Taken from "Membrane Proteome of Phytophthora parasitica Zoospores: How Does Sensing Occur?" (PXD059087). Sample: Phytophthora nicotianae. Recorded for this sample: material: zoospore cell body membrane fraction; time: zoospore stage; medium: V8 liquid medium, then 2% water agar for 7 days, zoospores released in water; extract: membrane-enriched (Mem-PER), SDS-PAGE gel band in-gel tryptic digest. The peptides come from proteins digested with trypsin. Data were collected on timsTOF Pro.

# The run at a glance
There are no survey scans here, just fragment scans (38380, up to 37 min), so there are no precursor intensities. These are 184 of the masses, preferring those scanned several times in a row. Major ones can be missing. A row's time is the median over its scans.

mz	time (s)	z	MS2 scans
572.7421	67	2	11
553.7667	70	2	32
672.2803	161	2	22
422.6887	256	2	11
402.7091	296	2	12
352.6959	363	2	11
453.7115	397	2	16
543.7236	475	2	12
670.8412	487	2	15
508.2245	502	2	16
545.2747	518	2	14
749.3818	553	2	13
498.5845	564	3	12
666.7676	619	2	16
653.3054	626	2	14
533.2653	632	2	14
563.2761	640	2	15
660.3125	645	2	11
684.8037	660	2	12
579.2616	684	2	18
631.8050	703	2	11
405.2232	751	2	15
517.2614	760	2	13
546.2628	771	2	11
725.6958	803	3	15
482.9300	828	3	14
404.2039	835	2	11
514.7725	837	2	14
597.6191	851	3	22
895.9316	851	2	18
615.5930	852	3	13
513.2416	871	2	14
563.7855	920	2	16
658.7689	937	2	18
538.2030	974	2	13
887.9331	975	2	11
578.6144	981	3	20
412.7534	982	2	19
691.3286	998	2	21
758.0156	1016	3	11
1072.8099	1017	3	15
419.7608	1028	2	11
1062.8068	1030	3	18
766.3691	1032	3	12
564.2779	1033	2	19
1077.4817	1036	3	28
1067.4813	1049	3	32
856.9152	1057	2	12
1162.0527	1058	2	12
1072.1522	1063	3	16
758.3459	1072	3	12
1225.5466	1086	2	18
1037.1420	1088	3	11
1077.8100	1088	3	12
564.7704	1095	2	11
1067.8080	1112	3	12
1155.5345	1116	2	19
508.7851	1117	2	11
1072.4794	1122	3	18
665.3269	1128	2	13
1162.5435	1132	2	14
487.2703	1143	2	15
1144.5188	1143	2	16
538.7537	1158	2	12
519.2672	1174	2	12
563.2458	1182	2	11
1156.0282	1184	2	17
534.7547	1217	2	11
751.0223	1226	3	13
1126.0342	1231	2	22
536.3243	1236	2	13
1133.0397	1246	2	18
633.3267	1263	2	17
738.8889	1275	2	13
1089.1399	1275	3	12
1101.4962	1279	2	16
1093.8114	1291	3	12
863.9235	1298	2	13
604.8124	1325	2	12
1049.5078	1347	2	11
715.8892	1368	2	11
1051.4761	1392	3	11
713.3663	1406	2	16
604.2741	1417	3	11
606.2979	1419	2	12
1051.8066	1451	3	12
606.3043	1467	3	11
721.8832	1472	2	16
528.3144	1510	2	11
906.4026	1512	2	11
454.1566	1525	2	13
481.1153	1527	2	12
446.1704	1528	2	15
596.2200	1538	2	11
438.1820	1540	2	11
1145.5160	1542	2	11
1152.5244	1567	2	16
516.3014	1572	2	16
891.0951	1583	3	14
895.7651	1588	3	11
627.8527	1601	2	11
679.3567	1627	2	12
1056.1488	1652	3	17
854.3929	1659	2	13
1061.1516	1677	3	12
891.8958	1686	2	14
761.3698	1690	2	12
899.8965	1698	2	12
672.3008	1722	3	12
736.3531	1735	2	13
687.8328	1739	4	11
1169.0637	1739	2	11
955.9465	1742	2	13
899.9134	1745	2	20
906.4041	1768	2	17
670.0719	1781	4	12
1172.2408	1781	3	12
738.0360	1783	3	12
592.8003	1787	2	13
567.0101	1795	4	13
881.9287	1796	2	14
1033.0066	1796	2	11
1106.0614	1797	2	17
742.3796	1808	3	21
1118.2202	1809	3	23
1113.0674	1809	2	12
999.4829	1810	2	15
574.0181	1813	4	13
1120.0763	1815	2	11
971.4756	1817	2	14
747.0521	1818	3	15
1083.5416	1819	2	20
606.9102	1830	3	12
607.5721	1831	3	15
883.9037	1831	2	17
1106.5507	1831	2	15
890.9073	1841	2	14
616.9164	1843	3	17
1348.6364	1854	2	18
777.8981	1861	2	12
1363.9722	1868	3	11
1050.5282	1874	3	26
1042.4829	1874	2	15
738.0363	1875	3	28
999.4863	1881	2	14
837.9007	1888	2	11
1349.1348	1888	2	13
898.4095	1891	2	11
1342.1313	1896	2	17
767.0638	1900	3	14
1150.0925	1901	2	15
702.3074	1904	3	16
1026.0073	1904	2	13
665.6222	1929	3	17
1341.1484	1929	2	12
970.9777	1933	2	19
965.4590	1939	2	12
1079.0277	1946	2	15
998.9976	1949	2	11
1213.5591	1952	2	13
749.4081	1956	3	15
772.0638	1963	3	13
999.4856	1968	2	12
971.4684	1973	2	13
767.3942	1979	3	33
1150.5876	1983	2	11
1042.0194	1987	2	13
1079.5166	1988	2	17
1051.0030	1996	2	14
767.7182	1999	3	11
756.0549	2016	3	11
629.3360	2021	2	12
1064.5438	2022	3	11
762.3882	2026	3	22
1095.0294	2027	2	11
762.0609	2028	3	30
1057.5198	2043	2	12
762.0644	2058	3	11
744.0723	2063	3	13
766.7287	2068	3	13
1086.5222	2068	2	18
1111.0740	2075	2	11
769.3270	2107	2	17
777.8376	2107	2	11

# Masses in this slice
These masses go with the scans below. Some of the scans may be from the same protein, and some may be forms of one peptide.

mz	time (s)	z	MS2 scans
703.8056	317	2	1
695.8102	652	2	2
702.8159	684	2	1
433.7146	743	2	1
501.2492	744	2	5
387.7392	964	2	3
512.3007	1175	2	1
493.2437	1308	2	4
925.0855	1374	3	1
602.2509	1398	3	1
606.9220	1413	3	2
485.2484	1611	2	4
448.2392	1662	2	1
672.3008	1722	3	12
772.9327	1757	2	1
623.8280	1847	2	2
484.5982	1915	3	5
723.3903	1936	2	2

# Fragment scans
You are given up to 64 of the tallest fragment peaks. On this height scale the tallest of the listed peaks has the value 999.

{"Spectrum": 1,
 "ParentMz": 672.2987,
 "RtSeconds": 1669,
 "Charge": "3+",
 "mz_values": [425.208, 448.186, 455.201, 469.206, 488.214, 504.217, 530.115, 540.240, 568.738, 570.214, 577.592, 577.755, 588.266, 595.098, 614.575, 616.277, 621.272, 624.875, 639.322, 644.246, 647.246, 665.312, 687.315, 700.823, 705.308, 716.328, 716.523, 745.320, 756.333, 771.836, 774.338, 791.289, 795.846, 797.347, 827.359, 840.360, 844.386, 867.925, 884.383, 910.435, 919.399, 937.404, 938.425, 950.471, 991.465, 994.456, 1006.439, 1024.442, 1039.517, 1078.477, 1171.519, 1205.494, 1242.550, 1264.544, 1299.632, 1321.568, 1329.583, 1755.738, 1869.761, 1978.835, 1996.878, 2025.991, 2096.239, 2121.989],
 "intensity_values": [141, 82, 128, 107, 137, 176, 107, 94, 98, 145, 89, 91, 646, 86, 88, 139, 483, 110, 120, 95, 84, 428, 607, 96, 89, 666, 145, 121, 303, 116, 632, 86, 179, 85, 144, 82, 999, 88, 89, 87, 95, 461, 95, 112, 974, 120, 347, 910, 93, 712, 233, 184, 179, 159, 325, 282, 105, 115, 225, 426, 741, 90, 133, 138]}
Possible peptides:
1. KDGEWASYSFQQYYDK (high, 99%)
Interpreted peaks: 425.208 (y3), 588.266 (y4), 716.328 (y5), 844.386 (y6), 991.465 (y7), 1078.477 (y8), 621.272 (y9²⁺), 616.277 (b5), 687.315 (b6), 774.338 (b7), 937.404 (b8), 469.206 (b8²⁺), 1024.442 (b9), 1171.519 (b10), 795.846 (b13²⁺), 827.359 (y6-NH3), 1869.761 (y15-NH3), 756.333 (b7-H2O), 919.399 (b8-H2O), 1006.439 (b9-H2O), 504.217 (b9-NH3²⁺), 705.308 (b12-H2O²⁺)

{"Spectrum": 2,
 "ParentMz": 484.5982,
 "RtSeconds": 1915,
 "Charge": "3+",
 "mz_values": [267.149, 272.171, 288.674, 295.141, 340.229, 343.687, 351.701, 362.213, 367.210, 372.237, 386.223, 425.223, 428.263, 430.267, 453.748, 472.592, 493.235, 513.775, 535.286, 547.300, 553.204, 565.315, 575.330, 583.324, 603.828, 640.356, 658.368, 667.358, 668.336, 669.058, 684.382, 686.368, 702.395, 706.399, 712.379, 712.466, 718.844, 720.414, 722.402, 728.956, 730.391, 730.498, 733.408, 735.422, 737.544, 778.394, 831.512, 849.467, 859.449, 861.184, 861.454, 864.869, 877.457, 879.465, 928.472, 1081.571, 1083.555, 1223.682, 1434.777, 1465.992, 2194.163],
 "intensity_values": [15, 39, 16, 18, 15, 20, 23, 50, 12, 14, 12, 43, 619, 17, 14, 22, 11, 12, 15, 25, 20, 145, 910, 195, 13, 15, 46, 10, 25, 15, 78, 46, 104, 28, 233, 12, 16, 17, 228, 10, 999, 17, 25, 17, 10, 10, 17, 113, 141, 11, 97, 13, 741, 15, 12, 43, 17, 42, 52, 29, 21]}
Possible peptides:
1. EVRPTFFFGVPR (high, 99%)
Interpreted peaks: 272.171 (y2), 428.263 (y4), 575.330 (y5), 722.402 (y6), 1223.682 (y10), 583.324 (b5), 730.391 (b6), 877.457 (b7), 603.828 (y10-NH3²⁺), 367.210 (b3-H2O), 565.315 (b5-H2O), 712.379 (b6-H2O), 859.449 (b7-H2O), 702.395 (a6), 849.467 (a7)

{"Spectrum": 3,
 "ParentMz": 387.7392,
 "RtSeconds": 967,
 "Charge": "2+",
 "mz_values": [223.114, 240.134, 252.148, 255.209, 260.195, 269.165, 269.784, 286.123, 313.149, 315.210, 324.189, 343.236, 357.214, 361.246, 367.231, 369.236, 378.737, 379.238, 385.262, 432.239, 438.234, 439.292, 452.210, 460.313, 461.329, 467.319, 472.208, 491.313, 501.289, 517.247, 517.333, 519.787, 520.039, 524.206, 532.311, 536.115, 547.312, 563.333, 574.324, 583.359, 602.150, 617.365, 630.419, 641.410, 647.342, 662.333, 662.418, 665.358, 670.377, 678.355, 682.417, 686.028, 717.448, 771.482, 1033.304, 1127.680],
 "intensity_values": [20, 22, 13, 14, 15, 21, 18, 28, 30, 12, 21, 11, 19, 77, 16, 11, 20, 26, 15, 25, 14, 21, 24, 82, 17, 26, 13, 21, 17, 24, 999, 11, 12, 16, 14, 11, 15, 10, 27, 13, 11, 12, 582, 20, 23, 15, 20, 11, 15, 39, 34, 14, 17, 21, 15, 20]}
Possible peptides:
1. GSLGVTLK (high, 98%)
Interpreted peaks: 260.195 (y2), 361.246 (y3), 460.313 (y4), 517.333 (y5), 630.419 (y6), 717.448 (y7), 343.236 (y3-H2O), 240.134 (b3-H2O), 378.737 (prec-H2O²⁺), 357.214 (SLGV internal)

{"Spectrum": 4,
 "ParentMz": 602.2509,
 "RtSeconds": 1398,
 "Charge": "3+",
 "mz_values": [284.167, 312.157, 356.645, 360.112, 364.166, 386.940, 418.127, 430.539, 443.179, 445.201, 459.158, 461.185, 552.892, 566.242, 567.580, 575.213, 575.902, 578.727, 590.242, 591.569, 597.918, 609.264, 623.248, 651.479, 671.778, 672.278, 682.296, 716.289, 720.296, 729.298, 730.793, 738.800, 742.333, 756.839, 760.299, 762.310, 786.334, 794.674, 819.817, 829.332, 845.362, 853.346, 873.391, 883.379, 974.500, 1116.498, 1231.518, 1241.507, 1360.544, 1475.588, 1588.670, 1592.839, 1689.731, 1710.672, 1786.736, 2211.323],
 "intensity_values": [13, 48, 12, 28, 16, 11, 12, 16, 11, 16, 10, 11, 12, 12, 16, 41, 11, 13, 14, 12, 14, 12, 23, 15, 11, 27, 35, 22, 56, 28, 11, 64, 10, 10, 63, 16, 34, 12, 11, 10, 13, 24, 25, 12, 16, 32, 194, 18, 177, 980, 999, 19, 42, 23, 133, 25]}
Possible peptides:
1. DTIDEDGWLHSGDC[Carbamidomethyl]GK (high, 99%)
Interpreted peaks: 364.166 (y3), 623.248 (y6), 760.299 (y7), 873.391 (y8), 1116.498 (y10), 1231.518 (y11), 1360.544 (y12), 1475.588 (y13), 1588.670 (y14), 1689.731 (y15), 845.362 (y15²⁺), 445.201 (b4), 461.185 (y4-H2O), 671.778 (y12-H2O²⁺), 672.278 (y12-NH3²⁺), 729.298 (y13-H2O²⁺), 786.334 (y14-NH3²⁺), 312.157 (b3-H2O)

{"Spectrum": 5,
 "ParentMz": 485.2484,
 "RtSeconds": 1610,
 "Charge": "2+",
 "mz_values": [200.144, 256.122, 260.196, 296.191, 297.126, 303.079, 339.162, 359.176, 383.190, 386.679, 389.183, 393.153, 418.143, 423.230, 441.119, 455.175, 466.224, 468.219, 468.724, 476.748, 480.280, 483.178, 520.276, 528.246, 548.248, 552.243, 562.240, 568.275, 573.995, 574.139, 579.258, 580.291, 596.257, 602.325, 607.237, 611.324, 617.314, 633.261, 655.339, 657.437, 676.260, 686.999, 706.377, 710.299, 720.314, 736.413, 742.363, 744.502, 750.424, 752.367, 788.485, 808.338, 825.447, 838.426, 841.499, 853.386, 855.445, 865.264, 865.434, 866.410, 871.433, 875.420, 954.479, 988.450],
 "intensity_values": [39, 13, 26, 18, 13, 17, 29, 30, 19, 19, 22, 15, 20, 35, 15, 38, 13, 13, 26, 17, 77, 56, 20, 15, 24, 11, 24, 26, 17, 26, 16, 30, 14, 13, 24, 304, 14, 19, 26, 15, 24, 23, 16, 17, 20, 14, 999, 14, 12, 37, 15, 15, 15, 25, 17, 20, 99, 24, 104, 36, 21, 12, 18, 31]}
Possible peptides:
1. NIMMGYLK (high, 99%)
Interpreted peaks: 260.196 (y2), 480.280 (y4), 611.324 (y5), 742.363 (y6), 855.445 (y7), 359.176 (b3), 710.299 (b6), 838.426 (y7-NH3)

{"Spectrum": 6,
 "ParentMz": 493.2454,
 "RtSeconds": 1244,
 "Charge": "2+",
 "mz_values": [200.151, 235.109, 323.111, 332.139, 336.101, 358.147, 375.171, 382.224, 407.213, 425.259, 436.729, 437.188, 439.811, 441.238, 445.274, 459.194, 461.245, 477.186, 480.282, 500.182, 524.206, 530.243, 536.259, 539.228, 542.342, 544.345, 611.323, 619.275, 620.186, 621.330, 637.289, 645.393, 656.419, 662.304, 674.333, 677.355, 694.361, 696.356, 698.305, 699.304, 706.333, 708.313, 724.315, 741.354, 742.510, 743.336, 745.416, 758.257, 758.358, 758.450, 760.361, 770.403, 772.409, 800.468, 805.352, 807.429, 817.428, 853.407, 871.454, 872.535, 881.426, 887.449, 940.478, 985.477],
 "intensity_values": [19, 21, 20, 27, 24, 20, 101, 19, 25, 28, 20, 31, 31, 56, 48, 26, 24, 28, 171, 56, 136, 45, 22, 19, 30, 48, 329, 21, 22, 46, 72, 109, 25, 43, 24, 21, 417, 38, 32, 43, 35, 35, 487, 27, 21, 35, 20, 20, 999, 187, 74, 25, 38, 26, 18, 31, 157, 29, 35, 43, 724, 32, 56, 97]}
Relative to scan 5, the neutral mass is about 15.99 Da heavier. The peaks in common include scan 5's y4 and y5. Moved by the same mass: that scan's b3 to 375.171, y6 to 758.358.
Possible peptides:
1. NIM[Oxidation]MGYLK (fairly high, 95%)
Interpreted peaks: 480.282 (y4), 611.323 (y5), 758.358 (y6), 375.171 (b3), 694.361 (y6-CH4SO), 358.147 (b3-NH3), 461.245 (prec-CH4SO²⁺)

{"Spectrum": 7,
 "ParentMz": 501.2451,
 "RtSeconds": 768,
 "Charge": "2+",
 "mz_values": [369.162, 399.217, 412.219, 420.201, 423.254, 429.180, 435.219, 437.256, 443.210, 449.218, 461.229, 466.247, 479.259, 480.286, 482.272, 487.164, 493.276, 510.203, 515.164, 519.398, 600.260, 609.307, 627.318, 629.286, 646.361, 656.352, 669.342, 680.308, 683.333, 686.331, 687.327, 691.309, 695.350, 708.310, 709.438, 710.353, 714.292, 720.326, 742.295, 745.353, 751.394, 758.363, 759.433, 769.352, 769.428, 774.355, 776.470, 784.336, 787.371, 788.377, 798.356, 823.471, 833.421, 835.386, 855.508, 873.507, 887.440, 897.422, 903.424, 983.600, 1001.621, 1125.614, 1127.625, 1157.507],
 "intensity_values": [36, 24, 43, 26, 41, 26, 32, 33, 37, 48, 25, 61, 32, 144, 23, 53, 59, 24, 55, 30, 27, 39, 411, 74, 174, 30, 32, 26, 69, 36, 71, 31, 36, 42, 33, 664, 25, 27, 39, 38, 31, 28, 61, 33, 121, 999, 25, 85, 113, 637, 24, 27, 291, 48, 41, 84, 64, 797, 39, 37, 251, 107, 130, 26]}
Against scan 6, this peptide measures about 16.00 Da heavier. Shared peaks include that scan's y4. Shifted by that mass: that scan's y5 to 627.318, y6 to 774.355.
Possible peptides:
1. NIM[Oxidation]M[Oxidation]GYLK (high, 99%)
Interpreted peaks: 423.254 (y3), 480.286 (y4), 627.318 (y5), 774.355 (y6), 887.440 (y7), 742.295 (b6), 710.353 (y6-CH4SO), 515.164 (M[Oxidation]M[Oxidation]GY internal)

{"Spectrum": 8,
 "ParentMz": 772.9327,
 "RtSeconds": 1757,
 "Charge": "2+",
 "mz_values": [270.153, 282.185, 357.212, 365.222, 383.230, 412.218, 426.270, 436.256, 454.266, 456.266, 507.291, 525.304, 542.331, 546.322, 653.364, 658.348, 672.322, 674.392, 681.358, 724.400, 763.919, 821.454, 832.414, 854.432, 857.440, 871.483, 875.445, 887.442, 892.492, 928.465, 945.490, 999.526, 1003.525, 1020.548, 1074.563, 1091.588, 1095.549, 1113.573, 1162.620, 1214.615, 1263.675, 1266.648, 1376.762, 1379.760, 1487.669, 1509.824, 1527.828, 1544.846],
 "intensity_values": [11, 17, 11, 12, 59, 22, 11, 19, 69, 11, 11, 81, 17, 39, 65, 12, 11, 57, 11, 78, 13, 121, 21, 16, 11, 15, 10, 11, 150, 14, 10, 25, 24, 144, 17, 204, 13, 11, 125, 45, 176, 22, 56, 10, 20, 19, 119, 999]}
Possible peptides:
1. PAITAAQAFQNTLAK (high, 99%)
Interpreted peaks: 546.322 (y5), 674.392 (y6), 821.454 (y7), 892.492 (y8), 1020.548 (y9), 1091.588 (y10), 1162.620 (y11), 1263.675 (y12), 1376.762 (y13), 282.185 (b3), 383.230 (b4), 454.266 (b5), 525.304 (b6), 653.364 (b7), 724.400 (b8), 999.526 (b10), 1113.573 (b11), 1214.615 (b12), 1003.525 (y9-NH3), 1074.563 (y10-NH3), 365.222 (b4-H2O), 436.256 (b5-H2O), 507.291 (b6-H2O), 854.432 (b9-NH3), 1095.549 (b11-H2O), 426.270 (a5), 763.919 (prec-H2O²⁺), 1544.846 (prec), 357.212 (AITA internal)

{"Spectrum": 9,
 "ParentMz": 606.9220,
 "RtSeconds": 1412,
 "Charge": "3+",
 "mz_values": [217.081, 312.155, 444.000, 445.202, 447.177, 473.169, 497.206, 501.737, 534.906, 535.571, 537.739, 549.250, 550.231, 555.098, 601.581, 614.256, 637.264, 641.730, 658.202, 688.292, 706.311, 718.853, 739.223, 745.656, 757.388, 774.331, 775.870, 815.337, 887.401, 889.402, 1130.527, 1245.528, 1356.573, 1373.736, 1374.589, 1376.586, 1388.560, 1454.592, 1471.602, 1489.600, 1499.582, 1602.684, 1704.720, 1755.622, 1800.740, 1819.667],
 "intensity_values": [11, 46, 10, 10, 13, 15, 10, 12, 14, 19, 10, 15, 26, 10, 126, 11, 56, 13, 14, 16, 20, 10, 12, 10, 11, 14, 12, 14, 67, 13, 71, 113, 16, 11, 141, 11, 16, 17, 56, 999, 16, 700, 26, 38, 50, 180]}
Compared with scan 4, this peptide measures about 14.01 Da heavier. Shifted by that mass: that scan's y6 to 637.264, y8 to 887.401, y10 to 1130.527, y11 to 1245.528, y13 to 1489.600.
Possible peptides:
1. DTIDEDGWLHSGDC[Propionamide]GK (medium, 70%)
Interpreted peaks: 550.231 (y5), 637.264 (y6), 774.331 (y7), 887.401 (y8), 1130.527 (y10), 1245.528 (y11), 1374.589 (y12), 1489.600 (y13), 497.206 (y13³⁺), 1602.684 (y14), 217.081 (b2), 614.256 (y11-H2O²⁺), 1356.573 (y12-H2O), 1471.602 (y13-H2O), 312.155 (b3-H2O)

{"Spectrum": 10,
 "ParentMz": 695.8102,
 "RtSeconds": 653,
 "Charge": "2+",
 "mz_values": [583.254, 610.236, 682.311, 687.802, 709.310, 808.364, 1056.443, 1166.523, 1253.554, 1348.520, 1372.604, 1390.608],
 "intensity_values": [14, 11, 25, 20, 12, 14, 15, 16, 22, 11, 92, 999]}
Possible peptides:
1. HSDSGVVVC[Carbamidomethyl]DGMK (fairly high, 90%)
Interpreted peaks: 610.236 (y5), 709.310 (y6), 808.364 (y7), 1166.523 (y11), 1253.554 (y12), 583.254 (b6), 682.311 (b7), 1056.443 (b10), 1390.608 (prec)

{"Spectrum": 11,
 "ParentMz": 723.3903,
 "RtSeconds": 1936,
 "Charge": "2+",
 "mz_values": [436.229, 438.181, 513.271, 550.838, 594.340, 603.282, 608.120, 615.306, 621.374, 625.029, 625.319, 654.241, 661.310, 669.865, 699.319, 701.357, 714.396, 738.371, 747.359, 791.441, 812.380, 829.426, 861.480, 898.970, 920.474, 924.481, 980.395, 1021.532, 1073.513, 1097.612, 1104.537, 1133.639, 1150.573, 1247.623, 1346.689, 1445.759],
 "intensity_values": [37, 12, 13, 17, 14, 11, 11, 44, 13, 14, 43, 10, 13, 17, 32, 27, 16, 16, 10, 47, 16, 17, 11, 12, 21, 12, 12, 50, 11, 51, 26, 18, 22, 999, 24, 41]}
Possible peptides:
1. VVPETQ[Deamidated]ELIFGGR (high, 99%)
Interpreted peaks: 436.229 (y4), 791.441 (y7), 920.474 (y8), 1021.532 (y9), 1150.573 (y10), 1247.623 (y11), 1346.689 (y12), 615.306 (y11-H2O²⁺), 1445.759 (prec), 699.319 (PETQ[Deamidated]EL internal)

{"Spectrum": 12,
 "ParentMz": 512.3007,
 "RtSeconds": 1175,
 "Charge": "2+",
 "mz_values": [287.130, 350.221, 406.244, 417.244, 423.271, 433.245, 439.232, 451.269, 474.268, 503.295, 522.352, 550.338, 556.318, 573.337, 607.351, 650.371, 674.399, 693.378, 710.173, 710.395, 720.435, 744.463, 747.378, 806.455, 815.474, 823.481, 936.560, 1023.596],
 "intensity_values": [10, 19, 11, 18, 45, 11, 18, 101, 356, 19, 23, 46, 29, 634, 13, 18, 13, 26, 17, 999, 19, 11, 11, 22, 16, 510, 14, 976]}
Possible peptides:
1. SLLHVGLER (high, 99%)
Interpreted peaks: 417.244 (y3), 474.268 (y4), 573.337 (y5), 710.395 (y6), 823.481 (y7), 936.560 (y8), 451.269 (b4), 550.338 (b5), 607.351 (b6), 720.435 (b7), 287.130 (y2-NH3), 556.318 (y5-NH3), 693.378 (y6-NH3), 806.455 (y7-NH3), 423.271 (a4), 503.295 (prec-H2O²⁺), 1023.596 (prec), 350.221 (LHV internal)

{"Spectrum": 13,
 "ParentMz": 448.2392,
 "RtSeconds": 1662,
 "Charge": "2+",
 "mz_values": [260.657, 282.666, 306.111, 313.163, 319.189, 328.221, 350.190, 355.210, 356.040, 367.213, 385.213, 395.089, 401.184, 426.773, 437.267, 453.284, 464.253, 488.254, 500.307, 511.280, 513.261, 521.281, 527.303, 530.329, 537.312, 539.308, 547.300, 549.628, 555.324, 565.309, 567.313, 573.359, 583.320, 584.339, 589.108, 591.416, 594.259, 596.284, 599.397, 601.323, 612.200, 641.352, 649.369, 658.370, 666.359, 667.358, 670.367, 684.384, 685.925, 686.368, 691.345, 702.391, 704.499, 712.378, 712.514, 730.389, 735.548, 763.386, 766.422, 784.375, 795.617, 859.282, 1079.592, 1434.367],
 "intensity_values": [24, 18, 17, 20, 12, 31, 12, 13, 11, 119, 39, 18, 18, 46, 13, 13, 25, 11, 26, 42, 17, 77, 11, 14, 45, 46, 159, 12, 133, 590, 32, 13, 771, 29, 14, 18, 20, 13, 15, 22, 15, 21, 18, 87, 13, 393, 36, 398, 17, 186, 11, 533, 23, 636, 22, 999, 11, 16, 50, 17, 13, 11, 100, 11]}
Against scan 2, this peptide measures about 556.31 Da lighter. The peaks in common include that scan's b5 and b6. Shifted by that mass: scan 2's y10 to 667.358 (y5 here).
Possible peptides:
1. EVRPTFF (high, 99%)
Interpreted peaks: 667.358 (y5), 766.422 (y6), 385.213 (b3), 583.320 (b5), 730.389 (b6), 367.213 (b3-H2O), 565.309 (b5-H2O), 712.378 (b6-H2O), 555.324 (a5), 702.391 (a6), 355.210 (RPT internal)

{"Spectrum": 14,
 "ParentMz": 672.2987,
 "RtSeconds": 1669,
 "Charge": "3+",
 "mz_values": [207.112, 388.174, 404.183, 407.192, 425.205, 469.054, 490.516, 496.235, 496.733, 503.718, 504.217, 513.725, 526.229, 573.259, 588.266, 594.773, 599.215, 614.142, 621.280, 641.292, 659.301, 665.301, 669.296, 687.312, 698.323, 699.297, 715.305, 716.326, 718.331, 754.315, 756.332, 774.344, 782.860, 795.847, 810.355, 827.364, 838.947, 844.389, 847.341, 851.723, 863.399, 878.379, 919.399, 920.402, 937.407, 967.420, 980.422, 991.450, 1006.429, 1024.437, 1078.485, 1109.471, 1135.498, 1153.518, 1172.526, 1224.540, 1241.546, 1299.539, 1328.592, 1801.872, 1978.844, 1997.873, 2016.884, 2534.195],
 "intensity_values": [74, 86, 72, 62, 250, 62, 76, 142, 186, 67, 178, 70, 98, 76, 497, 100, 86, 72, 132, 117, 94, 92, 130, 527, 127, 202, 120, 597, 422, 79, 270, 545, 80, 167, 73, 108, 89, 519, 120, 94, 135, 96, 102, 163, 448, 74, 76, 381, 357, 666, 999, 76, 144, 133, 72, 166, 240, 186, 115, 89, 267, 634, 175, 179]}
The same precursor as scan 1 and at about the same time. The peaks in common include scan 1's b13²⁺, y3, y4, y5, y6, y7, y8 and y9²⁺.
Possible peptides:
1. KDGEWASYSFQQYYDK (high, 99%)
Interpreted peaks: 425.205 (y3), 588.266 (y4), 716.326 (y5), 844.389 (y6), 991.450 (y7), 496.235 (y7²⁺), 1078.485 (y8), 1241.546 (y9), 621.280 (y9²⁺), 1328.592 (y10), 687.312 (b6), 774.344 (b7), 937.407 (b8), 1024.437 (b9), 795.847 (b13²⁺), 407.192 (y3-H2O), 698.323 (y5-H2O), 699.297 (y5-NH3), 827.364 (y6-NH3), 1224.540 (y9-NH3), 669.296 (b6-H2O), 756.332 (b7-H2O), 919.399 (b8-H2O), 1006.429 (b9-H2O), 503.718 (b9-H2O²⁺), 504.217 (b9-NH3²⁺), 641.292 (b11-H2O²⁺), 526.229 (YSFQ internal)

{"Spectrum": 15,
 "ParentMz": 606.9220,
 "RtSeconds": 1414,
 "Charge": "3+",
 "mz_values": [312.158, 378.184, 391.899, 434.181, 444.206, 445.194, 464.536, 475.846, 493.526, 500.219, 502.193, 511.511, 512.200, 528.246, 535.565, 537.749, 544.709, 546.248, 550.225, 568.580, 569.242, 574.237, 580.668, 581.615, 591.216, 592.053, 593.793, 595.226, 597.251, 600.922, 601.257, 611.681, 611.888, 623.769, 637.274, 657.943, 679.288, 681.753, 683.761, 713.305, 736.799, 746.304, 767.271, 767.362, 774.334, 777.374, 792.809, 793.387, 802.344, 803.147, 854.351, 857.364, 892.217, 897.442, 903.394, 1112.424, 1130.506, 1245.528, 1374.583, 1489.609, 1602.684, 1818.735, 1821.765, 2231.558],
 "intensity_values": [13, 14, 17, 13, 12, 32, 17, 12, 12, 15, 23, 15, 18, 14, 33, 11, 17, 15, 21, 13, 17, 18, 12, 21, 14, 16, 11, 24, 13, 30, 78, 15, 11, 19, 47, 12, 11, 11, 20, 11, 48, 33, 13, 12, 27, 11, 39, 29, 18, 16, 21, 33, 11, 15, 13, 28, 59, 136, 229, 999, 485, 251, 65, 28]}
Compared with scan 4, this peptide measures about 14.01 Da heavier. Recurring here: that scan's b4. Shifted by that mass: scan 4's y3 to 378.184, y10 to 1130.506, y11 to 1245.528, y12 to 1374.583, y13 to 1489.609.
Possible peptides:
1. DTIDEDGWLHSGDC[Propionamide]GK (medium, 70%)
Interpreted peaks: 378.184 (y3), 550.225 (y5), 774.334 (y7), 444.206 (y8²⁺), 1130.506 (y10), 1245.528 (y11), 1374.583 (y12), 1489.609 (y13), 1602.684 (y14), 568.580 (y15³⁺), 445.194 (b4), 574.237 (b5), 528.246 (y9-H2O²⁺), 679.288 (y12-NH3²⁺), 736.799 (y13-NH3²⁺), 312.158 (b3-H2O), 600.922 (prec-H2O³⁺), 601.257 (prec-NH3³⁺)

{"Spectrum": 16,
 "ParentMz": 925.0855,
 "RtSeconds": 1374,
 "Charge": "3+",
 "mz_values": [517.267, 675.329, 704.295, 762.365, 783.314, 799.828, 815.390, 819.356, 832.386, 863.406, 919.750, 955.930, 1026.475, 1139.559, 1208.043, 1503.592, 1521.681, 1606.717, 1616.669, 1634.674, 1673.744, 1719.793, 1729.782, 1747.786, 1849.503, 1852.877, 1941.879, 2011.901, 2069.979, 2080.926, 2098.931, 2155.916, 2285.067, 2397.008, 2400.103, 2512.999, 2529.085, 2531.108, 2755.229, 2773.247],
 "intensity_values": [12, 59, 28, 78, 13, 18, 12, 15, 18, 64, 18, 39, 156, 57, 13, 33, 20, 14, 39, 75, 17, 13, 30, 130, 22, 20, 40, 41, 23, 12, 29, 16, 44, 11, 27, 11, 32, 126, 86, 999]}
Possible peptides:
1. EIMDSQKPGNC[Carbamidomethyl]C[Carbamidomethyl]TLIYTSGTTGDPK (high, 99%)
Interpreted peaks: 517.267 (y5), 675.329 (y7), 762.365 (y8), 863.406 (y9), 1026.475 (y10), 1139.559 (y11), 1673.744 (y15), 1941.879 (y18), 2069.979 (y19), 2285.067 (y21), 2400.103 (y22), 2531.108 (y23), 704.295 (b6), 832.386 (b7), 1634.674 (b14), 1747.786 (b15), 955.930 (b16²⁺), 2011.901 (b17), 2098.931 (b18), 2155.916 (b19), 1208.043 (b22²⁺), 1503.592 (b13-H2O), 1616.669 (b14-H2O), 1729.782 (b15-H2O), 2080.926 (b18-H2O), 2397.008 (b22-H2O), 1606.717 (a14), 1719.793 (a15), 2773.247 (prec)

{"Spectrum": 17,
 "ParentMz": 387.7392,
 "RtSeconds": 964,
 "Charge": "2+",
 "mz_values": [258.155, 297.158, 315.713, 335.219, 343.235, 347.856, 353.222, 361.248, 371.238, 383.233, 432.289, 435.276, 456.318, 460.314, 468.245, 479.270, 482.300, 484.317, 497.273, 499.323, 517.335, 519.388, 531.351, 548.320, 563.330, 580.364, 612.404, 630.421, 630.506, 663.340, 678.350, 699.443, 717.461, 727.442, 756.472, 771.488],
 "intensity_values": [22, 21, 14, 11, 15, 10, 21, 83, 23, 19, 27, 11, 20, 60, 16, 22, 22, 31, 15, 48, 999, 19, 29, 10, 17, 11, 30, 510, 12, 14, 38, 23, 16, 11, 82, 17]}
Same precursor as scan 3 and at about the same time. Recurring here: that scan's y3, y4, y5, y6 and y7.
Possible peptides:
1. GSLGVTLK (fairly high, 95%)
Interpreted peaks: 361.248 (y3), 460.314 (y4), 517.335 (y5), 630.421 (y6), 315.713 (y6²⁺), 717.461 (y7), 343.235 (y3-H2O), 499.323 (y5-H2O), 612.404 (y6-H2O), 699.443 (y7-H2O), 297.158 (b4-H2O), 497.273 (b6-H2O)

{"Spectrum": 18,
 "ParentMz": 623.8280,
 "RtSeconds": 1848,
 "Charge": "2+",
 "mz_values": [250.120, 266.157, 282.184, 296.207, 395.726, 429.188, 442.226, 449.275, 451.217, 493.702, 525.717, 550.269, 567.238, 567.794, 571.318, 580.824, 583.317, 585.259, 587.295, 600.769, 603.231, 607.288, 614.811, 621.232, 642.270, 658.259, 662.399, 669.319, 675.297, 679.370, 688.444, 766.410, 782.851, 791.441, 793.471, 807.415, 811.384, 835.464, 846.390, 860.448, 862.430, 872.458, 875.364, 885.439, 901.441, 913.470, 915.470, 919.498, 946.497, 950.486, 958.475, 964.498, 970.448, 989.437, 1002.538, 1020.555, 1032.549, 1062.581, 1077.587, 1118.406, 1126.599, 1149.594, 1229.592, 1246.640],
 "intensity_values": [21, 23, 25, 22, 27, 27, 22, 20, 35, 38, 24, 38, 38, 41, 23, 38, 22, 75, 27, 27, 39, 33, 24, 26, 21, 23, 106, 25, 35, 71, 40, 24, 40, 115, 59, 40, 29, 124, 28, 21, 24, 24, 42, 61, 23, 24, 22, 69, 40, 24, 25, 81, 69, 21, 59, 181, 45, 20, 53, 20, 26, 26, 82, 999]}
Possible peptides:
1. PETQELIFGGR (high, 99%)
Interpreted peaks: 662.399 (y6), 791.441 (y7), 919.498 (y8), 1020.555 (y9), 1149.594 (y10), 585.259 (b5), 958.475 (b8), 1002.538 (y9-H2O), 567.238 (b5-H2O), 614.811 (prec-H2O²⁺), 1246.640 (prec)

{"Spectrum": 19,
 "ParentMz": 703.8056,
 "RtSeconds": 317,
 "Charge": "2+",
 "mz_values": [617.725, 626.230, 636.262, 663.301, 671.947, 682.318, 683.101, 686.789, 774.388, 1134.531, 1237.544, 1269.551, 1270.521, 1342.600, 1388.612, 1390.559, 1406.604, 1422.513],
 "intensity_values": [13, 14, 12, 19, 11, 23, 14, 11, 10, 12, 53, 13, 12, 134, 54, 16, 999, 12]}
Compared with scan 10, this peptide measures about 15.99 Da heavier. Shared peaks include scan 10's b7. Moved by the same mass: that scan's y5 to 626.230, y12 to 1269.551.
Possible peptides:
1. HSDSGVVVC[Carbamidomethyl]DGM[Oxidation]K (fairly high, 90%)
Interpreted peaks: 626.230 (y5), 1269.551 (y12), 682.318 (b7), 1406.604 (prec)

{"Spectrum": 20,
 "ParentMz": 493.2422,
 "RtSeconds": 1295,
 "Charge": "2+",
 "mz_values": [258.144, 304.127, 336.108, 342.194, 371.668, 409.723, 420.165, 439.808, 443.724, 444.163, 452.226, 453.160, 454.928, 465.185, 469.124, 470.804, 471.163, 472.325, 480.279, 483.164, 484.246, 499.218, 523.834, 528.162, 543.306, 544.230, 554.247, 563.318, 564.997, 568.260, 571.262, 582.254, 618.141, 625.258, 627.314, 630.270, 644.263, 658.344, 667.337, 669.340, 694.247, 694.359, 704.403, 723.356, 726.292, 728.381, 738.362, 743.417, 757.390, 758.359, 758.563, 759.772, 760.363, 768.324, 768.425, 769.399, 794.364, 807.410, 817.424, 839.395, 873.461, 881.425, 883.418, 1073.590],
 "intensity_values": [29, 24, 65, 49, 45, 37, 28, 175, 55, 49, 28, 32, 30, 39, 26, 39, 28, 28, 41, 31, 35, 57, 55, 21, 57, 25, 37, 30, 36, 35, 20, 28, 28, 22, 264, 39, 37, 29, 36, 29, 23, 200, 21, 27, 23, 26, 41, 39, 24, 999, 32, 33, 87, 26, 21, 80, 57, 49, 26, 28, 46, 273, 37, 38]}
Relative to scan 7, this peptide measures about 16.01 Da lighter. Recurring here: scan 7's y4 and y5. Shifted by that mass: that scan's b6 to 726.292, y6 to 758.359.
Possible peptides:
1. NIMM[Oxidation]GYLK (fairly high, 95%)
Interpreted peaks: 480.279 (y4), 627.314 (y5), 758.359 (y6), 726.292 (b6), 563.318 (y5-CH4SO), 694.359 (y6-CH4SO)

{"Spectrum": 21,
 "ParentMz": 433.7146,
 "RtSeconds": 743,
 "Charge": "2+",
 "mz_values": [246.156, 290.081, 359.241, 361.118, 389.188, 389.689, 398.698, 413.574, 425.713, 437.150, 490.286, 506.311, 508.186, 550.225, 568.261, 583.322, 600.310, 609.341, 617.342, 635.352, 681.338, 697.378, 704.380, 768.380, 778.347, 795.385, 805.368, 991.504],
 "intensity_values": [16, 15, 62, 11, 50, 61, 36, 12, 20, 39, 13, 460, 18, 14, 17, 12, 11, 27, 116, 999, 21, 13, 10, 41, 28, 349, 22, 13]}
Possible peptides:
1. AC[Carbamidomethyl]EFIAR (high, 99%)
Interpreted peaks: 246.156 (y2), 359.241 (y3), 506.311 (y4), 635.352 (y5), 795.385 (y6), 361.118 (b3), 508.186 (b4), 617.342 (y5-H2O), 389.188 (y6-H2O²⁺), 290.081 (C[Carbamidomethyl]E internal), 437.150 (C[Carbamidomethyl]EF internal)

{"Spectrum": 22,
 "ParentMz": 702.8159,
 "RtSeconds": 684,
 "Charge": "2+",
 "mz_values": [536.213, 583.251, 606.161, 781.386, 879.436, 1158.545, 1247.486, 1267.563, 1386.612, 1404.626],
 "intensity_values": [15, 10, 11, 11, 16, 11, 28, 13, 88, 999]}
Possible peptides:
1. HSDSGVVVC[Propionamide]DGMK (very low, 35%)
Interpreted peaks: 1267.563 (y12), 583.251 (b6), 781.386 (b8), 1404.626 (prec)

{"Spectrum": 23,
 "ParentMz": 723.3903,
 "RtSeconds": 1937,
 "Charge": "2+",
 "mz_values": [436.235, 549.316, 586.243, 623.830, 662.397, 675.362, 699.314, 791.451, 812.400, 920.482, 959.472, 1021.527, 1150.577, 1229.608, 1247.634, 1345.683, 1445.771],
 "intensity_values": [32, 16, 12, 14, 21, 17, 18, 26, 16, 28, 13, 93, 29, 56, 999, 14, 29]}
The same precursor as scan 11 and at about the same time. Recurring here: scan 11's y4, y7, y8, y9, y10 and y11.
Possible peptides:
1. VVPETQ[Deamidated]ELIFGGR (high, 99%)
Interpreted peaks: 436.235 (y4), 549.316 (y5), 662.397 (y6), 791.451 (y7), 920.482 (y8), 1021.527 (y9), 1150.577 (y10), 1247.634 (y11), 1229.608 (y11-H2O), 1445.771 (prec)

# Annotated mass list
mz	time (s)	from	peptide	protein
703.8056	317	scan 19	HSDSGVVVC[Carbamidomethyl]DGM[Oxidation]K	Long-chain-fatty-acid--CoA ligase ACSBG2 (W2M584)
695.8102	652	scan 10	HSDSGVVVC[Carbamidomethyl]DGMK	Long-chain-fatty-acid--CoA ligase ACSBG2 (W2M584)
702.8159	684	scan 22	HSDSGVVVC[Propionamide]DGMK (only a guess)	Long-chain-fatty-acid--CoA ligase ACSBG2 (W2M584), if the peptide is right
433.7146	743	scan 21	AC[Carbamidomethyl]EFIAR	Long-chain-fatty-acid--CoA ligase ACSBG2 (W2M584)
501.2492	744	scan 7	NIM[Oxidation]M[Oxidation]GYLK	Long-chain-fatty-acid--CoA ligase ACSBG2 (W2M584)
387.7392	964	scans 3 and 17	GSLGVTLK	Long-chain-fatty-acid--CoA ligase ACSBG2 (W2M584)
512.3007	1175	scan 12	SLLHVGLER	Long-chain-fatty-acid--CoA ligase ACSBG2 (W2M584)
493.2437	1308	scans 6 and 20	NIM[Oxidation]MGYLK	Long-chain-fatty-acid--CoA ligase ACSBG2 (W2M584)
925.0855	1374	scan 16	EIMDSQKPGNC[Carbamidomethyl]C[Carbamidomethyl]TLIYTSGTTGDPK	Long-chain-fatty-acid--CoA ligase ACSBG2 (W2M584)
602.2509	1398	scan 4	DTIDEDGWLHSGDC[Carbamidomethyl]GK	Long-chain-fatty-acid--CoA ligase ACSBG2 (W2M584)
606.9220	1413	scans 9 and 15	DTIDEDGWLHSGDC[Propionamide]GK (uncertain)	Long-chain-fatty-acid--CoA ligase ACSBG2 (W2M584), if the peptide is right
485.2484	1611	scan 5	NIMMGYLK	Long-chain-fatty-acid--CoA ligase ACSBG2 (W2M584)
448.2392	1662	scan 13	EVRPTFF	Long-chain-fatty-acid--CoA ligase ACSBG2 (W2M584)
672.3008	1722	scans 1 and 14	KDGEWASYSFQQYYDK	Long-chain-fatty-acid--CoA ligase ACSBG2 (W2M584)
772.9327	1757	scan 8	PAITAAQAFQNTLAK	Long-chain-fatty-acid--CoA ligase ACSBG2 (W2M584)
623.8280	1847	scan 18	PETQELIFGGR	Long-chain-fatty-acid--CoA ligase ACSBG2 (W2M584)
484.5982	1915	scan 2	EVRPTFFFGVPR	Long-chain-fatty-acid--CoA ligase ACSBG2 (W2M584)
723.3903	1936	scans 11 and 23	VVPETQ[Deamidated]ELIFGGR	Long-chain-fatty-acid--CoA ligase ACSBG2 (W2M584)

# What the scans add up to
- Scans 1, 2, 3, 4, 5, 6, 7, 8, 10, 11, 12, 13, 14, 16, 17, 18, 19, 20, 21 and 23: 13 peptides of Long-chain-fatty-acid--CoA ligase ACSBG2 (AM587_10016244, W2M584). These scans cover residues 27-41, 52-67, 74-82, 121-140, 195-219, 289-308, 440-460 and 467-482 of its 646 residues. Scans 9, 15 and 22 may belong here too.